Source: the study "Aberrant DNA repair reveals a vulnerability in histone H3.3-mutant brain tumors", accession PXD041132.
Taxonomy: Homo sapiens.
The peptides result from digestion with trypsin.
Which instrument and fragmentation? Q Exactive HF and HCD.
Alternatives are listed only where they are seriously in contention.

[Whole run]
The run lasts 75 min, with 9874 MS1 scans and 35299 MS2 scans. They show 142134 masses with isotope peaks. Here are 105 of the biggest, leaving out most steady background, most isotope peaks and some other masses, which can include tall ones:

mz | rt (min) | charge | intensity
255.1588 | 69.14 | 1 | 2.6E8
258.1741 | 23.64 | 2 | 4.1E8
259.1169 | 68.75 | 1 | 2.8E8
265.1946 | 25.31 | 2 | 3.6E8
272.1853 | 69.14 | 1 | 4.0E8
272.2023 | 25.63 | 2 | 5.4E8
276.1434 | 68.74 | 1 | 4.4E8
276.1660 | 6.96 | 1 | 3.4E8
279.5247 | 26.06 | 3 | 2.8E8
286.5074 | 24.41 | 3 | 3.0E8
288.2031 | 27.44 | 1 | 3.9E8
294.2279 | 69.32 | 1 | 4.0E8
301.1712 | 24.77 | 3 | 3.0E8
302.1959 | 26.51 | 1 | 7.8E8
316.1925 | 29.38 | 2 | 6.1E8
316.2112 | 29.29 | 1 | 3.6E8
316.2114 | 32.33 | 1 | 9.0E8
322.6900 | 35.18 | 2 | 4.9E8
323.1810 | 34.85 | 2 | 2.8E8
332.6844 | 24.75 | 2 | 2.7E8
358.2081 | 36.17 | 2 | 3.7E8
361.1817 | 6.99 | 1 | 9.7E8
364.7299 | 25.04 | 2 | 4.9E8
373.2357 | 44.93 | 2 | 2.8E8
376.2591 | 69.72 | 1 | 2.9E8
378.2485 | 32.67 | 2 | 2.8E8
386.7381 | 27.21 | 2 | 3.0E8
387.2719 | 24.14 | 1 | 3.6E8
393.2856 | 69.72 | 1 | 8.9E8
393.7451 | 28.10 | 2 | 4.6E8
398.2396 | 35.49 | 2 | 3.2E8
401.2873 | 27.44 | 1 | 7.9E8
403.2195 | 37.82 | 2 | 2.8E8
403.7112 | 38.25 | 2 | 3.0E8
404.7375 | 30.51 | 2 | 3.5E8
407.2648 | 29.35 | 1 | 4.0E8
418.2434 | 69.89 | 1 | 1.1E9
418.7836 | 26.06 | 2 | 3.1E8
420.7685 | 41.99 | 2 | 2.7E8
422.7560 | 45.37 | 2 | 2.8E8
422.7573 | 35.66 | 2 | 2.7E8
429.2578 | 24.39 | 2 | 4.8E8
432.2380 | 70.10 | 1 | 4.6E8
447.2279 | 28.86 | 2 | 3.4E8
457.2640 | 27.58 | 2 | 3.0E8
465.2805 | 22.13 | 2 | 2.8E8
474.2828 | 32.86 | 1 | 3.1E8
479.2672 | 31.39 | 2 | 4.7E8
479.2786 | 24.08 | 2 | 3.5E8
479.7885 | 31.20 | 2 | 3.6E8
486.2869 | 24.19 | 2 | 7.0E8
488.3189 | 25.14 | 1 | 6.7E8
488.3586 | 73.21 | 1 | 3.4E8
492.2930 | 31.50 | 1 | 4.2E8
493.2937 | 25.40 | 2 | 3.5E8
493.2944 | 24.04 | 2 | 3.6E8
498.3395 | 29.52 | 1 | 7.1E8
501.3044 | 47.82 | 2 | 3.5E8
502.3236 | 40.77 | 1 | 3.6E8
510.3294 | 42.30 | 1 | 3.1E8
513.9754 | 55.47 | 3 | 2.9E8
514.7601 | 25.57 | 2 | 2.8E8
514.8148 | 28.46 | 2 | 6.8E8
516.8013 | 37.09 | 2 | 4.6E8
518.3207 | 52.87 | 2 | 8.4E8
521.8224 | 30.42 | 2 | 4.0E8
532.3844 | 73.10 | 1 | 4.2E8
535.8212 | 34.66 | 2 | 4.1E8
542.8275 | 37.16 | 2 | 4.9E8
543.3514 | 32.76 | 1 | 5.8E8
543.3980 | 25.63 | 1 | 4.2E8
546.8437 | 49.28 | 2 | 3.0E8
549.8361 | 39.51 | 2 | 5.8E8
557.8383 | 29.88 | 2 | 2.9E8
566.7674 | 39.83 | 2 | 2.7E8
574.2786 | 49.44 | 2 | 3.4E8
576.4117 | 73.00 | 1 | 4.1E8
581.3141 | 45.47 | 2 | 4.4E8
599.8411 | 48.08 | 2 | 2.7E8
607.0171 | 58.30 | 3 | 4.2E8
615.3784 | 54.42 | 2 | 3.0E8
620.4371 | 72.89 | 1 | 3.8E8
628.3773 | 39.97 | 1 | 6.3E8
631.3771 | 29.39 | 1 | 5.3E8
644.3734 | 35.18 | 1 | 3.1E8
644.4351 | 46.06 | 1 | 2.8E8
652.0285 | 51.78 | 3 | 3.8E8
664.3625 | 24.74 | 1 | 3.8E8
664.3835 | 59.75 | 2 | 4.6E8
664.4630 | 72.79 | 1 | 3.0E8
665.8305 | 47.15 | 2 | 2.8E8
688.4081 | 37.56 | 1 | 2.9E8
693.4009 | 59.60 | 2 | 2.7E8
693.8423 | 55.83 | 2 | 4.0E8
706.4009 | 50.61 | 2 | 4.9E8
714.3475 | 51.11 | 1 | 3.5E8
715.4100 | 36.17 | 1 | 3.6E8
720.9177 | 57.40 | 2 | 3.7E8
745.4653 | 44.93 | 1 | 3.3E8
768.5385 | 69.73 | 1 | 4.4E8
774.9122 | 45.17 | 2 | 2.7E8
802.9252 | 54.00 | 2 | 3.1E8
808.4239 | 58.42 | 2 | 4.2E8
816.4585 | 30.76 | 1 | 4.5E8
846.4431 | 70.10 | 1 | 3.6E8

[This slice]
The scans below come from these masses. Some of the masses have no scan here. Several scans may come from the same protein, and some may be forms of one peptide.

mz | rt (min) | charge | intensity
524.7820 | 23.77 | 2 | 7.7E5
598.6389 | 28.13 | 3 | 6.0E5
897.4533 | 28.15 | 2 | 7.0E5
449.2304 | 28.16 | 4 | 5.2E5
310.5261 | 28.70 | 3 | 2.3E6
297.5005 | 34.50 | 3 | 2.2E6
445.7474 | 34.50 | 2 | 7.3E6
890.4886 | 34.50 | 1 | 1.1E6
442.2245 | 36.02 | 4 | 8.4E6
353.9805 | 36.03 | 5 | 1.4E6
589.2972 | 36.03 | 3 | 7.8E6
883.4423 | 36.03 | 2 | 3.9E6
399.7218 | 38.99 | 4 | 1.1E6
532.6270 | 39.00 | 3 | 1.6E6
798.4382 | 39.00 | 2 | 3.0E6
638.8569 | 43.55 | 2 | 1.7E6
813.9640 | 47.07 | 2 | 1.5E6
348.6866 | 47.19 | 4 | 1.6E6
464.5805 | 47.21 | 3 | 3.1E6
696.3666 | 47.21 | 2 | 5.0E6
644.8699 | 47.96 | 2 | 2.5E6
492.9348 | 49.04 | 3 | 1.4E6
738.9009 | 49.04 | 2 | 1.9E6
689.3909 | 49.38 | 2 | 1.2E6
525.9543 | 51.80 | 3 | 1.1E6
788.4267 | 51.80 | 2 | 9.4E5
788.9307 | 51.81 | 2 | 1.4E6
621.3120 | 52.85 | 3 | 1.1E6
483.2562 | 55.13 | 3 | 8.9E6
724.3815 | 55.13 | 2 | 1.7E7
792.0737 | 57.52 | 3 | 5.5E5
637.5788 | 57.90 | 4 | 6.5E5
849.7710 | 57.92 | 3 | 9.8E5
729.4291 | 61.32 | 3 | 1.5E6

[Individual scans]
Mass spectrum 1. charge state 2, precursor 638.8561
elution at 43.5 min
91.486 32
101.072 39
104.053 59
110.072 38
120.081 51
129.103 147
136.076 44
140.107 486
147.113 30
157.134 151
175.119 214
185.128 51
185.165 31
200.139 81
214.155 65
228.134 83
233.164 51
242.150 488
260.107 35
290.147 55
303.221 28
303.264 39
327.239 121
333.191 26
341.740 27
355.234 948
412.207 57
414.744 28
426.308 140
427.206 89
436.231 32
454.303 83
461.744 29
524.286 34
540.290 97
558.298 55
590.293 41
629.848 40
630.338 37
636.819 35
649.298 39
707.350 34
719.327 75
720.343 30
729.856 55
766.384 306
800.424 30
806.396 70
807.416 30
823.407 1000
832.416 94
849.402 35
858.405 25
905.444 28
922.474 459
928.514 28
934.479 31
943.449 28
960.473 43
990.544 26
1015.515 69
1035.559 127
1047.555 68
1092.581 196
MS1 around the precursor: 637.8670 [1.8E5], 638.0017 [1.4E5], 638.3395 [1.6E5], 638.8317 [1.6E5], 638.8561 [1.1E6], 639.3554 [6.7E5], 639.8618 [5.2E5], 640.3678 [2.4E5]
Call: K(prop)GLVGPELHDR (high, 90%)
Ion assignments: {"imm(H)": 110.072, "a(1)": 157.134, "y(1)": 175.119, "a(2)": 214.155, "b(2)": 242.150, "y(2)": 290.147, "a(3)": 327.239, "b(3)": 355.234, "y(7)++": 412.207, "a(4)": 426.308, "y(3)": 427.206, "b(4)": 454.303, "y(8)++": 461.744, "y(4)": 540.290, "prec-H2O++": 629.848, "prec-NH3++": 630.338, "y(6)": 766.384, "y(7)": 823.407, "y(8)-NH3": 905.444, "y(8)": 922.474, "y(9)": 1035.559, "y(10)": 1092.581}

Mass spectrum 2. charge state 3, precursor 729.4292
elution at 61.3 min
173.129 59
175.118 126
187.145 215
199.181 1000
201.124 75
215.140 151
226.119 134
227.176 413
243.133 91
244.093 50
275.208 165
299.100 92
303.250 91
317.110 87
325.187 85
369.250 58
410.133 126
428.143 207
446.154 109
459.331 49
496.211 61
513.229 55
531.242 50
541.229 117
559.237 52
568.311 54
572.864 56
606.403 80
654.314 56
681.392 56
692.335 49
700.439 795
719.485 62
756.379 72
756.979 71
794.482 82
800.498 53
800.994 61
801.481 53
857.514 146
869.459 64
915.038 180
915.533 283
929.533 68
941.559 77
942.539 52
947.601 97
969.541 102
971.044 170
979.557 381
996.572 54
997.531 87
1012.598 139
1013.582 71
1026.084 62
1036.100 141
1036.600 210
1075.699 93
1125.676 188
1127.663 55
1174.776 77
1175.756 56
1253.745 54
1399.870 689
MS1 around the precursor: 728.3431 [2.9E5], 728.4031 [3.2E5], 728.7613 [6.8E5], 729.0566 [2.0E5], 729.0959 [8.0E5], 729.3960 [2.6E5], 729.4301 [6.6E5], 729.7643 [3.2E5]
Call: not identified

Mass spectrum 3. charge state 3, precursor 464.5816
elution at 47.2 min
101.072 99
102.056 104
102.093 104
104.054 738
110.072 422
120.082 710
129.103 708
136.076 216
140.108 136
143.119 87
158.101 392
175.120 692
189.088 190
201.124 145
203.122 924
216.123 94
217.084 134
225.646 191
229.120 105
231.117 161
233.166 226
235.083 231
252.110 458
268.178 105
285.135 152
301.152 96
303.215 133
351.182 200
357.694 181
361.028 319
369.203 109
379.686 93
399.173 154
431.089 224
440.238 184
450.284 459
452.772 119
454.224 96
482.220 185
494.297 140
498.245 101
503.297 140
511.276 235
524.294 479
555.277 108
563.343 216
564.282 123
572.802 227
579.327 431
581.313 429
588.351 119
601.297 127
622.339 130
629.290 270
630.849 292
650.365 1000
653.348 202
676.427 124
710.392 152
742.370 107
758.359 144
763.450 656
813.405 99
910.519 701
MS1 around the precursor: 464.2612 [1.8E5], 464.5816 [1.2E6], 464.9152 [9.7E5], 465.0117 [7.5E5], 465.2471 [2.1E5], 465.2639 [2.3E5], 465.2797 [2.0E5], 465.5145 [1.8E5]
Call: MVNHFIAEFKR (very high, 99%)
Ion assignments: {"imm(E)": 102.056, "imm(M)": 104.054, "imm(H)": 110.072, "imm(F)": 120.082, "y(1)": 175.120, "a(2)": 203.122, "y(3)++": 225.646, "b(2)": 231.117, "internal NH": 252.110, "internal HF": 285.135, "y(2)": 303.215, "y(3)": 450.284, "a(4)": 454.224, "b(4)": 482.220, "internal VNHF": 498.245, "y(8)++": 524.294, "y(9)-NH3++": 572.802, "y(4)": 579.327, "y(9)++": 581.313, "a(5)": 601.297, "y(10)-NH3++": 622.339, "b(5)": 629.290, "y(10)++": 630.849, "y(5)": 650.365, "b(6)": 742.370, "y(6)": 763.450, "b(7)": 813.405, "y(7)": 910.519}

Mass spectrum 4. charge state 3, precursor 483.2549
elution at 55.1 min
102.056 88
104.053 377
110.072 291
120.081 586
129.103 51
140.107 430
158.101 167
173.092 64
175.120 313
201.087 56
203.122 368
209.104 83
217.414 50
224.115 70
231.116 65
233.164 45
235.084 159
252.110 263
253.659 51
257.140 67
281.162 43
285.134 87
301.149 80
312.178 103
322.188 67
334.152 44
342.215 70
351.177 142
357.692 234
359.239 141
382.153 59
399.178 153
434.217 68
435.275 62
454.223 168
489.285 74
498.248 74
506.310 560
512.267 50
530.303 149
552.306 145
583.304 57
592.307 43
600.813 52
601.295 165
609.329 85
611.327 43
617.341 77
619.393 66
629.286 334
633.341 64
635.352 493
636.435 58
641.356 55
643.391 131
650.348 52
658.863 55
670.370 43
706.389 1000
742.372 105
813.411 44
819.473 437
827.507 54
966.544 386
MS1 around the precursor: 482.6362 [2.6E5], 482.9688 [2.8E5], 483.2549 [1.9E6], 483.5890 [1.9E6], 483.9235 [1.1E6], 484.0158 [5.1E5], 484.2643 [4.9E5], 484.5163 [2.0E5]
Against scan 3, this peptide measures about 56.02 Da heavier. Shared peaks include scan 3's b(2), b(5), b(6), b(7) and y(1). Shifted by that mass, divided by the ion's charge: scan 3's y(2) to 359.239, y(3) to 506.310, y(3)++ to 253.659, y(4) to 635.352, y(5) to 706.389.
Call: MVNHFIAEFK(prop)R (high, 90%)
Ion assignments: {"imm(E)": 102.056, "imm(M)": 104.053, "imm(H)": 110.072, "imm(F)": 120.081, "internal AE-CO": 173.092, "y(1)": 175.120, "internal AE": 201.087, "a(2)": 203.122, "internal NH-CO": 224.115, "b(2)": 231.116, "internal NH": 252.110, "y(3)++": 253.659, "internal HF-CO": 257.140, "internal HF": 285.134, "y(2)-NH3": 342.215, "internal VNH": 351.177, "y(2)": 359.239, "internal NHF": 399.178, "y(3)-NH3": 489.285, "internal VNHF": 498.248, "y(3)": 506.310, "y(8)++": 552.306, "y(9)-NH3++": 600.813, "a(5)": 601.295, "y(9)++": 609.329, "y(4)-H2O": 617.341, "b(5)": 629.286, "y(4)": 635.352, "y(10)-NH3++": 650.348, "y(10)++": 658.863, "y(5)": 706.389, "b(6)": 742.372, "b(7)": 813.411, "y(6)": 819.473, "y(7)": 966.544}

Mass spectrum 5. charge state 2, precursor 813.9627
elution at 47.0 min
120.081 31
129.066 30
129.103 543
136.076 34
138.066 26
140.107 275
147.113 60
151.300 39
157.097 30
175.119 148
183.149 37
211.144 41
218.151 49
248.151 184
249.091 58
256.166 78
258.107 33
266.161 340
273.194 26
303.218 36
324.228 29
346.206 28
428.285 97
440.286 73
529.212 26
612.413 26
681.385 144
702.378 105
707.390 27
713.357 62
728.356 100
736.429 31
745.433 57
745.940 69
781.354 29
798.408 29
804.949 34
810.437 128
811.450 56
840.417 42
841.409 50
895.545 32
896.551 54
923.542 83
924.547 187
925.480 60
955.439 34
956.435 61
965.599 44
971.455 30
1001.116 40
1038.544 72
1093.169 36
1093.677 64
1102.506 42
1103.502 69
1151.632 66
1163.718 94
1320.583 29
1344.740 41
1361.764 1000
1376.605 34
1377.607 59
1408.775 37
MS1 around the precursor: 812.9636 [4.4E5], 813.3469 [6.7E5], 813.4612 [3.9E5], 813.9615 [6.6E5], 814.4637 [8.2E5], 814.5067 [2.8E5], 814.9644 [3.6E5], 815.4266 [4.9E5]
Call: HKPLLIDMNKVYR (very high, 99%)
Ion assignments: {"imm(Y)": 136.076, "y(1)": 175.119, "internal PL-CO": 183.149, "internal PL": 211.144, "b(2)-H2O": 248.151, "b(2)": 266.161, "internal PLL": 324.228, "y(11)++": 681.385, "y(12)-H2O++": 736.429, "y(12)++": 745.433, "y(12)++ isotope": 745.940, "y(6)": 810.437, "y(8)": 1038.544, "y(9)": 1151.632, "y(11)-NH3": 1344.740, "y(11)": 1361.764}

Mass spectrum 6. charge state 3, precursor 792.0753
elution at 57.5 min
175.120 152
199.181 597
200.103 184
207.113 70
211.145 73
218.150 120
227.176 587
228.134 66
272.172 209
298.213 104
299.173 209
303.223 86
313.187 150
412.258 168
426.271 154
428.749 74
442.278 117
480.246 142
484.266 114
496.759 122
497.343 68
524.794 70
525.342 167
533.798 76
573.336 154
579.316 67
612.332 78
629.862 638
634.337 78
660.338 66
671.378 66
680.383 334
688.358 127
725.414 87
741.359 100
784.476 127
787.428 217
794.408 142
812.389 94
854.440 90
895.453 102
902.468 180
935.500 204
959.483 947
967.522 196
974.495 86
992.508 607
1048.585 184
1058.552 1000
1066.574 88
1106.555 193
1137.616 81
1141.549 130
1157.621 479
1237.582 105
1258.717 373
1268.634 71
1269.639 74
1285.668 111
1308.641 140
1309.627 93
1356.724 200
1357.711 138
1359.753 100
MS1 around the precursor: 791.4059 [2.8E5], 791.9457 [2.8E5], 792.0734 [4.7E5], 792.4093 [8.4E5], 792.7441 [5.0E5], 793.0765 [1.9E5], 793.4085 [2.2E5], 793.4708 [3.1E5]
Call: LIGDAAK(prop)NQVAMNPTNTVFDAK (moderate, 80%)
Ion assignments: {"a(2)": 199.181, "y(2)": 218.150, "b(2)": 227.176, "internal QVA": 299.173, "y(4)": 480.246, "b(9)++": 484.266, "y(9)++": 496.759, "b(10)-H2O++": 524.794, "b(10)++": 533.798, "y(5)": 579.316, "internal PTNTVF": 660.338, "b(7)": 725.414, "y(7)": 794.408, "y(8)": 895.453, "b(9)": 967.522, "y(9)-H2O": 974.495, "y(9)": 992.508, "b(10)-H2O": 1048.585, "y(10)": 1106.555, "b(11)": 1137.616, "y(11)": 1237.582, "y(12)": 1308.641}

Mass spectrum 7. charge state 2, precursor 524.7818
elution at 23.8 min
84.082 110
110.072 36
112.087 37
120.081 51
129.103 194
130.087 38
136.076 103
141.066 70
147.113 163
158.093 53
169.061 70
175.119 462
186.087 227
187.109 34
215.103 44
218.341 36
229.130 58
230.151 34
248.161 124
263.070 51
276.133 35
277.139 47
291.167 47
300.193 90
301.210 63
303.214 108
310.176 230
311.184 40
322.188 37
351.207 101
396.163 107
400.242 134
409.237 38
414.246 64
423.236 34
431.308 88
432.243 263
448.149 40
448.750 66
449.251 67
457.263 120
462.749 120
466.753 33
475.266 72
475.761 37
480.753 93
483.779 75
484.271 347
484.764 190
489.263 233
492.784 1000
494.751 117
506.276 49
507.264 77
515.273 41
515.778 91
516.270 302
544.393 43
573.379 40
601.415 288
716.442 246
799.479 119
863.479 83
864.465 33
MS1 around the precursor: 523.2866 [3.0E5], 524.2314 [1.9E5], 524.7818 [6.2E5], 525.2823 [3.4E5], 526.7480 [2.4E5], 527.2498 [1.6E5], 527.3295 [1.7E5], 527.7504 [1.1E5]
Call: ANM(ox)DGLKKR (very high, 99%)
Ion assignments: {"imm(K-NH3)": 84.082, "imm(R-NH3)": 112.087, "a(2)": 158.093, "b(2)-NH3": 169.061, "y(1)": 175.119, "b(2)": 186.087, "y(5)++": 301.210, "y(2)": 303.214, "y(7)-CH4SO++": 400.242, "y(7)-H2O++": 423.236, "y(3)": 431.308, "y(7)++": 432.243, "b(4)": 448.149, "y(8)-CH4SO++": 457.263, "y(8)-NH3++": 480.753, "y(8)++": 489.263, "prec-CH4SO++": 492.784, "prec-H2O++": 515.778, "prec-NH3++": 516.270, "y(4)": 544.393, "y(5)": 601.415, "y(6)": 716.442, "y(7)-CH4SO": 799.479, "y(7)": 863.479}

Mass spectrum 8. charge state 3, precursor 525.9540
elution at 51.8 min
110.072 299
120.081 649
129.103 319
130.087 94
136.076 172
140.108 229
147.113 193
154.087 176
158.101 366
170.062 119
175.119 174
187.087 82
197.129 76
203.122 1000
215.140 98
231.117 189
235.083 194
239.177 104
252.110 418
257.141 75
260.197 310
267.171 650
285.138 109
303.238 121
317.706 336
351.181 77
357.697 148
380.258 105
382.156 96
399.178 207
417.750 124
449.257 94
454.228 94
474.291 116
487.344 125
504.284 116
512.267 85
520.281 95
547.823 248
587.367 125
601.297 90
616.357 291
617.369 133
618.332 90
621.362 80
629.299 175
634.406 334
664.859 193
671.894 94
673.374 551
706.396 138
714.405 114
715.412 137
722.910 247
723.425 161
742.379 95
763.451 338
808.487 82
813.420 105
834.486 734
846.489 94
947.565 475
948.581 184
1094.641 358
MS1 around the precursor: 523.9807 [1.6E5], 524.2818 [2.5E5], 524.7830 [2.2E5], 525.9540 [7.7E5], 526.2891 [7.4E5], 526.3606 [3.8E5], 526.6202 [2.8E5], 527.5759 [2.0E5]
Compared with scan 4, the neutral mass is about 128.10 Da heavier. Shared peaks include scan 4's b(2), b(6) and b(7). Moved by the same mass, divided by the ion's charge: that scan's y(2) to 487.344 (y(3) here), y(3) to 634.406 (y(4) here), y(3)++ to 317.706 (y(4)++ here), y(4) to 763.451 (y(5) here), y(5) to 834.486 (y(6) here).
Call: MVNHFIAEFK(prop)RK (high, 90%)
Ion assignments: {"imm(H)": 110.072, "imm(F)": 120.081, "y(1)-H2O": 129.103, "y(1)-NH3": 130.087, "y(1)": 147.113, "a(2)": 203.122, "b(2)": 231.117, "internal NH": 252.110, "internal HF-CO": 257.141, "internal HF": 285.138, "y(4)++": 317.706, "internal VNH": 351.181, "internal NHF": 399.178, "y(6)++": 417.750, "y(7)++": 474.291, "y(3)": 487.344, "internal NHFI": 512.267, "prec-NH3+++": 520.281, "y(8)++": 547.823, "y(9)++": 616.357, "y(4)-NH3": 617.369, "y(4)": 634.406, "y(10)-NH3++": 664.859, "y(10)++": 673.374, "y(11)-NH3++": 714.405, "y(11)++": 722.910, "b(6)": 742.379, "y(5)": 763.451, "b(7)": 813.420, "y(6)": 834.486, "y(7)": 947.565, "y(8)": 1094.641}

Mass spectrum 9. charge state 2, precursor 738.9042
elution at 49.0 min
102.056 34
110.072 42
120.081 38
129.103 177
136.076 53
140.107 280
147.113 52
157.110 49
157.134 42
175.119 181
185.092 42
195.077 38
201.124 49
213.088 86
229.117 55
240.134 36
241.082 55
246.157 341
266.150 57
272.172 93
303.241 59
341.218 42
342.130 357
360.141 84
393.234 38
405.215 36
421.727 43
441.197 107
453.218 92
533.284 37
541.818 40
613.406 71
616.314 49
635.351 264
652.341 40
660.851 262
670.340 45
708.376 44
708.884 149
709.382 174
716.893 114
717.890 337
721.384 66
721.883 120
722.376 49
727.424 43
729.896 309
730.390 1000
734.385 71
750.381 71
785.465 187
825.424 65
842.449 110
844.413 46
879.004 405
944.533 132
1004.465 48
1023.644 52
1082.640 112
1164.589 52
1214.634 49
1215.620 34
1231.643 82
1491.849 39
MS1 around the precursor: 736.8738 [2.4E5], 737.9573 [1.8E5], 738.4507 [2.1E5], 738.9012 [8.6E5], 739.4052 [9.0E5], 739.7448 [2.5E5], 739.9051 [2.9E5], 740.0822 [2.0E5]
Call: RRLTAEDLFEAR (high, 90%)
Ion assignments: {"imm(E)": 102.056, "imm(F)": 120.081, "y(1)-H2O": 157.110, "y(1)": 175.119, "internal DL-CO": 201.124, "internal DL": 229.117, "y(2)": 246.157, "b(7)++": 421.727, "y(5)": 635.351, "y(11)-NH3++": 652.341, "y(11)++": 660.851, "b(6)": 727.424, "prec-H2O++": 729.896, "prec-NH3++": 730.390, "y(6)": 750.381, "b(7)-NH3": 825.424, "b(7)": 842.449, "y(10)": 1164.589, "b(10)": 1231.643}

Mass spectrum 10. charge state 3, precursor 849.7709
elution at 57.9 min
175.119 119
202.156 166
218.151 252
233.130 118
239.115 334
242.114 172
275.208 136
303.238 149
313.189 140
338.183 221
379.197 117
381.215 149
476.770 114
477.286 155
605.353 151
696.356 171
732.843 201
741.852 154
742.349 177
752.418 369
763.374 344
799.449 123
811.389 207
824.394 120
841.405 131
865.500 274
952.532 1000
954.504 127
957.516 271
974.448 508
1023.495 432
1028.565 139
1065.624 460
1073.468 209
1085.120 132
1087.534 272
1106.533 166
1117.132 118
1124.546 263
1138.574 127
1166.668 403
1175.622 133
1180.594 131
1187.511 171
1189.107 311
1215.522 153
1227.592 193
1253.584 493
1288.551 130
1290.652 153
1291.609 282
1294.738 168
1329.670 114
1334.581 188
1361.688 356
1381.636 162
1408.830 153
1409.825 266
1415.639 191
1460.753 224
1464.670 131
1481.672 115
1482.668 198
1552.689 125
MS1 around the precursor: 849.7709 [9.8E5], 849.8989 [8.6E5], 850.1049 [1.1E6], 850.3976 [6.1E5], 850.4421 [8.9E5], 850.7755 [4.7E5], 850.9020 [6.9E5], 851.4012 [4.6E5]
Call: AVTGYRDPYTEQTISLFQAMKK (very high, 99%)
Ion assignments: {"y(2)": 275.208, "y(8)++": 476.770, "y(4)": 477.286, "y(5)": 605.353, "b(13)-H2O++": 732.843, "b(13)++": 741.852, "b(13)++ isotope": 742.349, "y(6)": 752.418, "b(7)": 763.374, "y(7)": 865.500, "y(8)": 952.532, "b(9)": 1023.495, "y(9)": 1065.624, "b(10)-H2O": 1106.533, "b(10)": 1124.546, "y(19)++": 1138.574, "y(10)": 1166.668, "y(20)-NH3++": 1180.594, "y(20)++": 1189.107, "b(11)": 1253.584, "y(11)": 1294.738, "b(12)": 1381.636, "b(13)-H2O": 1464.670, "b(13)": 1482.668}

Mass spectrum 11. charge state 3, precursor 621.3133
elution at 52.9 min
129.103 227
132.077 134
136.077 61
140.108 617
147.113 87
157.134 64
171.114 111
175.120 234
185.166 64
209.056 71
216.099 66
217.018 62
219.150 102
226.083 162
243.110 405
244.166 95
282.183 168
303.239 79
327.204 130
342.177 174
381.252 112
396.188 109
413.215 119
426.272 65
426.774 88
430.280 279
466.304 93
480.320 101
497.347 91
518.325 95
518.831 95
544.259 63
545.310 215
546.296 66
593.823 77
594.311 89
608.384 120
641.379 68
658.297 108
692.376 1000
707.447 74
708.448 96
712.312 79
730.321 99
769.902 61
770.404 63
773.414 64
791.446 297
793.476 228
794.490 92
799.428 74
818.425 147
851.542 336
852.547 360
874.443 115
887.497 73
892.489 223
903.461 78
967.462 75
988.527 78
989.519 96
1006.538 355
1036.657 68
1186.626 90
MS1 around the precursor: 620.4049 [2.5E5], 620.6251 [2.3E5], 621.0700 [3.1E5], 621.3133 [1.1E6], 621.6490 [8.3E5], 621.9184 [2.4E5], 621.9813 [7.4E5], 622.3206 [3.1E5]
Call: NQVAMNPTNTVFDAK(prop)R (high, 90%)
Ion assignments: {"internal VA": 171.114, "y(1)": 175.120, "internal TN": 216.099, "b(2)-NH3": 226.083, "b(2)": 243.110, "b(3)": 342.177, "b(4)-NH3": 396.188, "b(4)": 413.215, "y(3)": 430.280, "b(5)": 544.259, "y(4)": 545.310, "y(10)-H2O++": 593.823, "y(10)-NH3++": 594.311, "b(6)": 658.297, "y(5)": 692.376, "y(6)": 791.446, "y(15)++": 874.443, "y(7)": 892.489, "y(8)-H2O": 988.527, "y(8)-NH3": 989.519, "y(8)": 1006.538, "y(10)-H2O": 1186.626}

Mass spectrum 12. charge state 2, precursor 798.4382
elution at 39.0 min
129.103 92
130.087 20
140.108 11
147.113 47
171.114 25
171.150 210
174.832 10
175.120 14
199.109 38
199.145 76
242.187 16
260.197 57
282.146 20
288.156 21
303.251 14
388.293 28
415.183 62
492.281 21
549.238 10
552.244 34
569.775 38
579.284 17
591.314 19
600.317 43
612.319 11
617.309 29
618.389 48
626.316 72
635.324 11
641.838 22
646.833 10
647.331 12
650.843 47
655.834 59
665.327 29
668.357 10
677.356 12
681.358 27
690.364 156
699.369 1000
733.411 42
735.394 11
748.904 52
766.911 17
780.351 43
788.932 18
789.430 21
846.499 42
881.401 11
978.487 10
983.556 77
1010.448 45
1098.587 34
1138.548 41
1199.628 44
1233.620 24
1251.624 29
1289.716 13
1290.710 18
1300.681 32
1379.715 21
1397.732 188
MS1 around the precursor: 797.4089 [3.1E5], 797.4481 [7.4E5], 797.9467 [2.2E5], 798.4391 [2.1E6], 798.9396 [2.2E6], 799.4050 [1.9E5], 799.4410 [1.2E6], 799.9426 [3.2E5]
Call: VVPTTDHIDTEKLK (very high, 99%)
Ion assignments: {"y(1)-H2O": 129.103, "y(1)-NH3": 130.087, "y(1)": 147.113, "internal PT-CO": 171.114, "a(2)": 171.150, "internal PT": 199.109, "b(2)": 199.145, "y(2)-H2O": 242.187, "y(2)": 260.197, "y(3)": 388.293, "internal PTTD": 415.183, "y(8)++": 492.281, "internal PTTDH": 552.244, "y(10)-H2O++": 591.314, "y(10)++": 600.317, "y(5)": 618.389, "y(11)-H2O++": 641.838, "y(11)++": 650.843, "internal PTTDHI": 665.327, "y(12)-H2O++": 690.364, "y(12)++": 699.369, "y(6)": 733.411, "y(13)++": 748.904, "prec-H2O++": 789.430, "y(7)": 846.499, "b(9)": 978.487, "y(8)": 983.556, "y(9)": 1098.587, "y(10)": 1199.628, "y(11)": 1300.681, "y(12)-H2O": 1379.715, "y(12)": 1397.732}

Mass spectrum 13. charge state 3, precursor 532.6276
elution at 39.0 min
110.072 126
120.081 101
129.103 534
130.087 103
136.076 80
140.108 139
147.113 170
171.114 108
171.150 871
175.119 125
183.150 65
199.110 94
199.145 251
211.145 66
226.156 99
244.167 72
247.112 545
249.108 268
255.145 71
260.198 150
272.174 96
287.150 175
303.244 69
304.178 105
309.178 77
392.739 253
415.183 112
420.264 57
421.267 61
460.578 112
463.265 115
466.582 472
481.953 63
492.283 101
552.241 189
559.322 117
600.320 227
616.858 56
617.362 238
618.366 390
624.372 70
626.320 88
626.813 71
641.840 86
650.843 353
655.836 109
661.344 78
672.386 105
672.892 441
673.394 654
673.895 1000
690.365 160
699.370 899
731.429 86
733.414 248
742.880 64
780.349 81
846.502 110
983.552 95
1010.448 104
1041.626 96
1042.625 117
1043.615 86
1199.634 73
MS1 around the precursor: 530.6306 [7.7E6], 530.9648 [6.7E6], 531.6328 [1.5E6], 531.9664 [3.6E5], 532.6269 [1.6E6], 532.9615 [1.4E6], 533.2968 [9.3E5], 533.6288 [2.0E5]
Same neutral mass as scan 12, at another charge and at about the same time. Recurring here: scan 12's y(6), y(7), y(8), y(8)++, y(10), y(10)++, y(11)++ and y(12)++.
Call: VVPTTDHIDTEKLK (very high, 99%)
Ion assignments: {"imm(H)": 110.072, "y(1)-H2O": 129.103, "y(1)-NH3": 130.087, "y(1)": 147.113, "a(2)": 171.150, "b(2)": 199.145, "y(2)": 260.198, "internal PTTD": 415.183, "y(12)+++": 466.582, "y(8)++": 492.283, "internal PTTDH": 552.241, "y(10)++": 600.320, "y(11)-H2O++": 641.840, "y(11)++": 650.843, "y(12)-H2O++": 690.365, "y(12)++": 699.370, "y(6)": 733.414, "y(7)": 846.502, "y(8)": 983.552, "y(10)": 1199.634}

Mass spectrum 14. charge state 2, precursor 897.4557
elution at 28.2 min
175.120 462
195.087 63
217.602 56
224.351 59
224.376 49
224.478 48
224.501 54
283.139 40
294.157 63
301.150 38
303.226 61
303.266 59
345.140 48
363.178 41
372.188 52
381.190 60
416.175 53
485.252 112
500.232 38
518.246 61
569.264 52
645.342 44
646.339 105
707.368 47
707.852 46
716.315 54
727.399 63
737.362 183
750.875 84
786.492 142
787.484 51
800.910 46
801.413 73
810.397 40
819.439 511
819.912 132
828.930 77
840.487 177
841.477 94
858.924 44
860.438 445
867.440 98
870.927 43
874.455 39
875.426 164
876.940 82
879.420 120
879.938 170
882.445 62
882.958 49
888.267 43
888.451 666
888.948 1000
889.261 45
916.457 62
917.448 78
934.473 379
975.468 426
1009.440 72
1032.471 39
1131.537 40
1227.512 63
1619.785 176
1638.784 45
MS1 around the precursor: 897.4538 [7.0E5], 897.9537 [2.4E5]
Call: HGVSHKVDDSSGSIGRR (very high, 99%)
Ion assignments: {"y(1)": 175.120, "b(2)": 195.087, "b(3)": 294.157, "b(4)-H2O": 363.178, "b(4)": 381.190, "b(5)-H2O": 500.232, "b(5)": 518.246, "b(6)": 646.339, "y(13)++": 707.368, "b(7)-H2O": 727.399, "y(14)++": 750.875, "b(16)++": 810.397, "y(8)": 819.439, "y(16)-H2O++": 819.912, "y(16)++": 828.930, "b(8)": 860.438, "prec-H2O++": 888.451, "prec-NH3++": 888.948, "y(9)-H2O": 916.457, "y(9)-NH3": 917.448, "y(9)": 934.473, "b(9)": 975.468, "y(10)-NH3": 1032.471, "b(11)-H2O": 1131.537, "b(16)": 1619.785}

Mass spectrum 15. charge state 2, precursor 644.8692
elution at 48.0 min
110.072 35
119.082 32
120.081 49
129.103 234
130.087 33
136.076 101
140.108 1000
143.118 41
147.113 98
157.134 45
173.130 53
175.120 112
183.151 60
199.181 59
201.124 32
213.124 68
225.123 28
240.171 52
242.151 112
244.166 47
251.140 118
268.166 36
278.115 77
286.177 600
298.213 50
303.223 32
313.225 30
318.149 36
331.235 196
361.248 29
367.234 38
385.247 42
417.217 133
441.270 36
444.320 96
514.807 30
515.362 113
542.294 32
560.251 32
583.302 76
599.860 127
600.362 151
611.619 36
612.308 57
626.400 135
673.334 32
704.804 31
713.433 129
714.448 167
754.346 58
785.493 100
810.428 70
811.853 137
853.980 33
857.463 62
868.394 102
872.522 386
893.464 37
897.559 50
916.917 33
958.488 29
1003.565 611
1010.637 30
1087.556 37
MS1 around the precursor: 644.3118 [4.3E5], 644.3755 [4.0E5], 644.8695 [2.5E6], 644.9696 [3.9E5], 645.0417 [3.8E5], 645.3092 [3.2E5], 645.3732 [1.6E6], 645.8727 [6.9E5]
Call: TK(prop)MSAAQALK(prop)K (high, 90%)
Ion assignments: {"y(1)-H2O": 129.103, "y(1)-NH3": 130.087, "y(1)": 147.113, "b(2)-H2O": 268.166, "b(2)": 286.177, "y(2)-H2O": 313.225, "y(2)": 331.235, "b(3)": 417.217, "y(3)": 444.320, "y(4)": 515.362, "y(6)": 714.448, "y(7)": 785.493, "y(8)": 872.522, "y(9)": 1003.565}

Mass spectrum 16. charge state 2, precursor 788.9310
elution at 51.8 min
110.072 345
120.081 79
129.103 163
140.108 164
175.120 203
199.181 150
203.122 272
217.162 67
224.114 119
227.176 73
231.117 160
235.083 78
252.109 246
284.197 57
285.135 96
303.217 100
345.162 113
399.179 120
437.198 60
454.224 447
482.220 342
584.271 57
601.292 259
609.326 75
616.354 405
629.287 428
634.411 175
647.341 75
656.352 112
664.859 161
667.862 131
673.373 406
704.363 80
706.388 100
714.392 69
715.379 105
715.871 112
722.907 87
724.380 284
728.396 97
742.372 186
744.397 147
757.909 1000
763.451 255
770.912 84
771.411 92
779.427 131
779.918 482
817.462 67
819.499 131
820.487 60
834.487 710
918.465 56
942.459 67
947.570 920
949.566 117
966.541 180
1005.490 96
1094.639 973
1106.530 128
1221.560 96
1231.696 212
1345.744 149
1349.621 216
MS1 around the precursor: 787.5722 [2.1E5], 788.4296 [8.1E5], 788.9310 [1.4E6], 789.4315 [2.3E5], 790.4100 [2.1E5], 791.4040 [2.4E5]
Call: MVNHFIAEFK(prop)RK as its M+1 isotope (high, 90%)
Ion assignments: {"imm(H)": 110.072, "imm(F)": 120.081, "y(1)-H2O": 129.103, "a(2)": 203.122, "internal NH-CO": 224.114, "b(2)": 231.117, "internal NH": 252.109, "internal HF": 285.135, "y(2)": 303.217, "b(3)": 345.162, "internal NHF": 399.179, "a(4)": 454.224, "b(4)": 482.220, "a(5)": 601.292, "y(9)++": 616.354, "b(5)": 629.287, "y(4)": 634.411, "y(10)-NH3++": 664.859, "y(10)++": 673.373, "y(11)-NH3++": 714.392, "b(11)++": 715.379, "y(11)++": 722.907, "b(6)": 742.372, "y(5)": 763.451, "prec-H2O++": 779.427, "prec-NH3++": 779.918, "y(6)-NH3": 817.462, "y(6)": 834.487, "b(8)": 942.459, "y(7)": 947.570, "y(8)": 1094.639, "y(9)": 1231.696, "y(10)": 1345.744}

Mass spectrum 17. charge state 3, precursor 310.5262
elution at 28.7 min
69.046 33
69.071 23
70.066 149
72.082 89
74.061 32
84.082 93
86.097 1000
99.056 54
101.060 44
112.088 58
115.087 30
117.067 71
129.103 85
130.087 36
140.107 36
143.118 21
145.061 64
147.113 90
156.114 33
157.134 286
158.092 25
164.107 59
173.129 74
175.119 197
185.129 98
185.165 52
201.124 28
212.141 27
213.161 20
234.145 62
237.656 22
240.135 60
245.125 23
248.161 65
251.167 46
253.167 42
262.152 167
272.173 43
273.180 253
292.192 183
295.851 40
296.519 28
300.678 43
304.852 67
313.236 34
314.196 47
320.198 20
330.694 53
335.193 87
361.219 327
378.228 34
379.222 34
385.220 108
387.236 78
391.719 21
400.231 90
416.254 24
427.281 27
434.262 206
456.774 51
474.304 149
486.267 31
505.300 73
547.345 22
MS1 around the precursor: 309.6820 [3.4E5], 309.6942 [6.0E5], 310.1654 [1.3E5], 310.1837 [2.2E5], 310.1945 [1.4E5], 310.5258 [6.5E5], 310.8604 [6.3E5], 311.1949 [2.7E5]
Call: IRDTLRR (high, 90%)
Ion assignments: {"imm(T)": 74.061, "imm(L/I)": 86.097, "imm(R-NH3)": 112.088, "y(1)-NH3": 158.092, "y(1)": 175.119, "b(2)-NH3": 253.167, "y(4)++": 273.180, "prec-NH3+++": 304.852, "y(2)-NH3": 314.196, "y(5)++": 330.694, "b(6)++": 378.228, "b(3)": 385.220, "y(6)-NH3++": 400.231, "y(3)-NH3": 427.281, "b(4)": 486.267}

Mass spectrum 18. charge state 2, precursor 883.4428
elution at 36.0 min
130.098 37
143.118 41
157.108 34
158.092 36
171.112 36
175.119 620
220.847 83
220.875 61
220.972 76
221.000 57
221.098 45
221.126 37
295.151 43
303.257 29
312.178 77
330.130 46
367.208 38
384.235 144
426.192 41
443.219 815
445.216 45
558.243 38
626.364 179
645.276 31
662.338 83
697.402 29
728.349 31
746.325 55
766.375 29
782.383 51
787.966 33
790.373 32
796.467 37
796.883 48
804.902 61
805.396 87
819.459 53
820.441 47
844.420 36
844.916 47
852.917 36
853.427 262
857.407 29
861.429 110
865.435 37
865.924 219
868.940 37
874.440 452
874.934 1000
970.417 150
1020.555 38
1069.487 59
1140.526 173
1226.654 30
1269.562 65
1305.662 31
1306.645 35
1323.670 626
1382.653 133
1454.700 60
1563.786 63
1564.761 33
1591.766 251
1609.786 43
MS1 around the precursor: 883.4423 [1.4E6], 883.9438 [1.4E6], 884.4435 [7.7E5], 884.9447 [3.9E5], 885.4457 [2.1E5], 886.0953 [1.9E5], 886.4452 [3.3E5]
Call: AVGRLEAVSHTSDMHR (very high, 99%)
Ion assignments: {"a(2)": 143.118, "y(1)-H2O": 157.108, "y(1)-NH3": 158.092, "b(2)": 171.112, "y(1)": 175.119, "y(2)-NH3": 295.151, "y(2)": 312.178, "b(4)-NH3": 367.208, "b(4)": 384.235, "y(3)-NH3": 426.192, "y(3)": 443.219, "y(4)": 558.243, "b(6)": 626.364, "y(5)": 645.276, "b(13)++": 662.338, "b(7)": 697.402, "y(6)": 746.325, "b(8)": 796.467, "prec-H2O++": 874.440, "prec-NH3++": 874.934, "y(8)": 970.417, "b(10)": 1020.555, "y(9)": 1069.487, "y(10)": 1140.526, "y(11)": 1269.562, "b(13)-H2O": 1305.662, "b(13)-NH3": 1306.645, "b(13)": 1323.670, "y(12)": 1382.653, "b(14)": 1454.700, "b(15)": 1591.766}

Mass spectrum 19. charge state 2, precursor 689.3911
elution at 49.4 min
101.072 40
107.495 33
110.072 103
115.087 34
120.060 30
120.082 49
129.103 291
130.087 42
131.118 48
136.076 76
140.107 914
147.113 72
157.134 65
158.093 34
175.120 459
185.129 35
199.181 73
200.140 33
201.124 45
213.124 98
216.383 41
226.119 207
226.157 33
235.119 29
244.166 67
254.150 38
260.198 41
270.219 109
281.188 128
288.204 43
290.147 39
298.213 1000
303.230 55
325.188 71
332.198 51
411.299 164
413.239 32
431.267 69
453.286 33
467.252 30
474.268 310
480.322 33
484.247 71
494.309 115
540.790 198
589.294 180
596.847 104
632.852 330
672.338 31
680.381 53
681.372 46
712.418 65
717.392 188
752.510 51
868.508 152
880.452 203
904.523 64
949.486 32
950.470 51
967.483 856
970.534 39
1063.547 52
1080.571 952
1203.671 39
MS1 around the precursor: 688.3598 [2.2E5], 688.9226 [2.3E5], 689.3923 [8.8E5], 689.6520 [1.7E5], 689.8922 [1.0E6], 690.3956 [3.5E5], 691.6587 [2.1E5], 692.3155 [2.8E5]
Call: LK(prop)ISYKDALDR (high, 90%)
Ion assignments: {"imm(Y)": 136.076, "internal AL-CO": 157.134, "y(1)-NH3": 158.093, "y(1)": 175.120, "internal AL": 185.129, "internal IS": 201.124, "a(2)": 270.219, "b(2)-NH3": 281.188, "y(2)": 290.147, "b(2)": 298.213, "b(3)": 411.299, "y(4)": 474.268, "b(4)-H2O": 480.322, "y(8)++": 484.247, "y(9)++": 540.790, "y(5)": 589.294, "y(10)++": 632.852, "prec-H2O++": 680.381, "y(6)": 717.392, "y(7)": 880.452, "b(7)": 904.523, "y(8)-H2O": 949.486, "y(8)-NH3": 950.470, "y(8)": 967.483, "y(9)-NH3": 1063.547, "y(9)": 1080.571, "b(10)": 1203.671}

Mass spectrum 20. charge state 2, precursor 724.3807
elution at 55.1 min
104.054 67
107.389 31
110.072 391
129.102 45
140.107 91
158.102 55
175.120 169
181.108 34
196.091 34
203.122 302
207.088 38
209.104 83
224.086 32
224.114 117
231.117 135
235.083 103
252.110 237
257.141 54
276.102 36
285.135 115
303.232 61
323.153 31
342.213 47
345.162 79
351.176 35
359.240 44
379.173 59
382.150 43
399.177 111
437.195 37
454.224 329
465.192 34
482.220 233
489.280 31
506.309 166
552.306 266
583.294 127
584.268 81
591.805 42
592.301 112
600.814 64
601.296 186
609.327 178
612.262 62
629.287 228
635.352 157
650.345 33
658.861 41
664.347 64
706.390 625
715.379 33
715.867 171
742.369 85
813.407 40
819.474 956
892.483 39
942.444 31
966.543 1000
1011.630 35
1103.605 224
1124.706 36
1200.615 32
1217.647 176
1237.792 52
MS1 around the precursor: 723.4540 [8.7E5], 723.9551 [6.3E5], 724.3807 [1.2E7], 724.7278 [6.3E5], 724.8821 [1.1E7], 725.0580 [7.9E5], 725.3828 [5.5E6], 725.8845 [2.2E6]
The same neutral mass as scan 4, in a different charge state and at about the same time. Shared peaks include that scan's y(3), y(4), y(5), y(6), y(7), y(8)++, y(9)++ and y(10)++.
Call: MVNHFIAEFK(prop)R (high, 90%)
Ion assignments: {"imm(M)": 104.054, "imm(H)": 110.072, "y(1)": 175.120, "a(2)": 203.122, "internal NH-CO": 224.114, "b(2)": 231.117, "internal NH": 252.110, "internal HF-CO": 257.141, "internal HF": 285.135, "y(2)-NH3": 342.213, "b(3)": 345.162, "internal VNH": 351.176, "y(2)": 359.240, "internal NHF": 399.177, "a(4)": 454.224, "b(4)-NH3": 465.192, "b(4)": 482.220, "y(3)-NH3": 489.280, "y(3)": 506.309, "y(8)++": 552.306, "y(9)-NH3++": 600.814, "a(5)": 601.296, "y(9)++": 609.327, "b(5)-NH3": 612.262, "b(5)": 629.287, "y(4)": 635.352, "y(10)-NH3++": 650.345, "y(10)++": 658.861, "y(5)": 706.390, "prec-H2O++": 715.379, "prec-NH3++": 715.867, "b(6)": 742.369, "b(7)": 813.407, "y(6)": 819.474, "b(8)": 942.444, "y(7)": 966.543, "y(8)": 1103.605, "y(9)-NH3": 1200.615, "y(9)": 1217.647}

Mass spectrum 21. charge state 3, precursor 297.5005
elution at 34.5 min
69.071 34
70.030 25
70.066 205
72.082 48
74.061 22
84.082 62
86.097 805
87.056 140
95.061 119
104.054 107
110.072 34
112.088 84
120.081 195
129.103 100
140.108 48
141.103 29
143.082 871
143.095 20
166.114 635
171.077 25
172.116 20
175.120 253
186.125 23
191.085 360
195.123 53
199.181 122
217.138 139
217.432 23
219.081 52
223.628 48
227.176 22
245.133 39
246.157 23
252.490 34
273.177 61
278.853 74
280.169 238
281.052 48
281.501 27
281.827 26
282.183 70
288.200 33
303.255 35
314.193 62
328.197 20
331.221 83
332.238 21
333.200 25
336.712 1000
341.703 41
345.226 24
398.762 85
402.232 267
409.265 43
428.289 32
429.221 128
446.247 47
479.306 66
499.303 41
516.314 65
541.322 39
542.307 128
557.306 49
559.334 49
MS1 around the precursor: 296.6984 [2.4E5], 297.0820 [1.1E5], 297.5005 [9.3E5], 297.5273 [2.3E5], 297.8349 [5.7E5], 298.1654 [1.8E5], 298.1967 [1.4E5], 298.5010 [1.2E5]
Call: SMIIDRR (very high, 99%)
Ion assignments: {"imm(L/I)": 86.097, "imm(M)": 104.054, "imm(R-NH3)": 112.088, "y(2)++": 166.114, "y(1)": 175.120, "a(2)": 191.085, "internal II-CO": 199.181, "internal MI-CO": 217.138, "b(2)": 219.081, "y(3)++": 223.628, "internal II": 227.176, "internal MI": 245.133, "y(4)++": 280.169, "y(2)-NH3": 314.193, "y(5)-NH3++": 328.197, "y(2)": 331.221, "y(5)++": 336.712, "y(6)++": 402.232, "y(3)-NH3": 429.221, "y(3)": 446.247, "y(4)-H2O": 541.322, "y(4)-NH3": 542.307, "y(4)": 559.334}

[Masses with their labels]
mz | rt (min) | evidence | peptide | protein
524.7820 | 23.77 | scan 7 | ANM(ox)DGLKKR | SRP14
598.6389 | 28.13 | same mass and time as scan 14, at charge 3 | HGVSHKVDDSSGSIGRR | GARS1
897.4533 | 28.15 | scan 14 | HGVSHKVDDSSGSIGRR | GARS1
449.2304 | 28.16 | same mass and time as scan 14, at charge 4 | HGVSHKVDDSSGSIGRR | GARS1
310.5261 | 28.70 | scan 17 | IRDTLRR | EIF4E2
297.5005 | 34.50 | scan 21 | SMIIDRR | PLEC
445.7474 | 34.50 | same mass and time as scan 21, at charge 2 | SMIIDRR | PLEC
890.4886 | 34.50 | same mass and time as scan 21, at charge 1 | SMIIDRR | PLEC
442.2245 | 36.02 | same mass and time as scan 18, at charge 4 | AVGRLEAVSHTSDMHR | CAP1
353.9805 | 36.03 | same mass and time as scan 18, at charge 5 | AVGRLEAVSHTSDMHR | CAP1
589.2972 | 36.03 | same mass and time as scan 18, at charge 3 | AVGRLEAVSHTSDMHR | CAP1
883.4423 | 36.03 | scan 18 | AVGRLEAVSHTSDMHR | CAP1
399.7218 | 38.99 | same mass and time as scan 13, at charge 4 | VVPTTDHIDTEKLK | TIPRL
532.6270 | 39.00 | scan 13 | VVPTTDHIDTEKLK | TIPRL
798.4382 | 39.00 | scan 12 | VVPTTDHIDTEKLK | TIPRL
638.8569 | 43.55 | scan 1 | K(prop)GLVGPELHDR | PLEC
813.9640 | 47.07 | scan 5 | HKPLLIDMNKVYR | PLEC
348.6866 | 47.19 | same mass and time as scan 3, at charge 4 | MVNHFIAEFKR | HSPA8
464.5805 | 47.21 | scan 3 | MVNHFIAEFKR | HSPA8
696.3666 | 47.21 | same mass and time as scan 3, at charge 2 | MVNHFIAEFKR | HSPA8
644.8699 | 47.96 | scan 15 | TK(prop)MSAAQALK(prop)K | PLEC
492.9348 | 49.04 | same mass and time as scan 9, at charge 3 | RRLTAEDLFEAR | PLEC
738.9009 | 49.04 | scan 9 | RRLTAEDLFEAR | PLEC
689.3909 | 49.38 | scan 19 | LK(prop)ISYKDALDR | PLEC
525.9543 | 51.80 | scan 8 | MVNHFIAEFK(prop)RK | HSPA8
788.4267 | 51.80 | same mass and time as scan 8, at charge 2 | MVNHFIAEFK(prop)RK | HSPA8
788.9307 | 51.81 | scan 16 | MVNHFIAEFK(prop)RK as its M+1 isotope | HSPA8
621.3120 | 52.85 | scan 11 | NQVAMNPTNTVFDAK(prop)R | HSPA8
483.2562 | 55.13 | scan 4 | MVNHFIAEFK(prop)R | HSPA8
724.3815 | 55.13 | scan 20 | MVNHFIAEFK(prop)R | HSPA8
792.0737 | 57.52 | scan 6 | LIGDAAK(prop)NQVAMNPTNTVFDAK (uncertain) | HSPA8, if the peptide is right
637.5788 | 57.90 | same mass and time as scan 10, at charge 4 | AVTGYRDPYTEQTISLFQAMKK | PLEC
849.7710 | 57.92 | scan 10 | AVTGYRDPYTEQTISLFQAMKK | PLEC
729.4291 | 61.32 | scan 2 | no label | -

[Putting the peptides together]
- Scans 1, 5, 9, 10, 15, 19 and 21: 7 peptides of Plectin (PLEC, Q15149). These scans cover residues 337-349, 3782-3793, 3887-3897, 3904-3925, 4329-4335, 4503-4513 and 4579-4589 of its 4684 residues.
- Scans 3, 4, 8, 11, 16 and 20: 3 peptides of Heat shock cognate 71 kDa protein (HSPA8, P11142). These scans cover residues 57-72 and 237-248 of its 646 residues. Scan 6 may belong here too.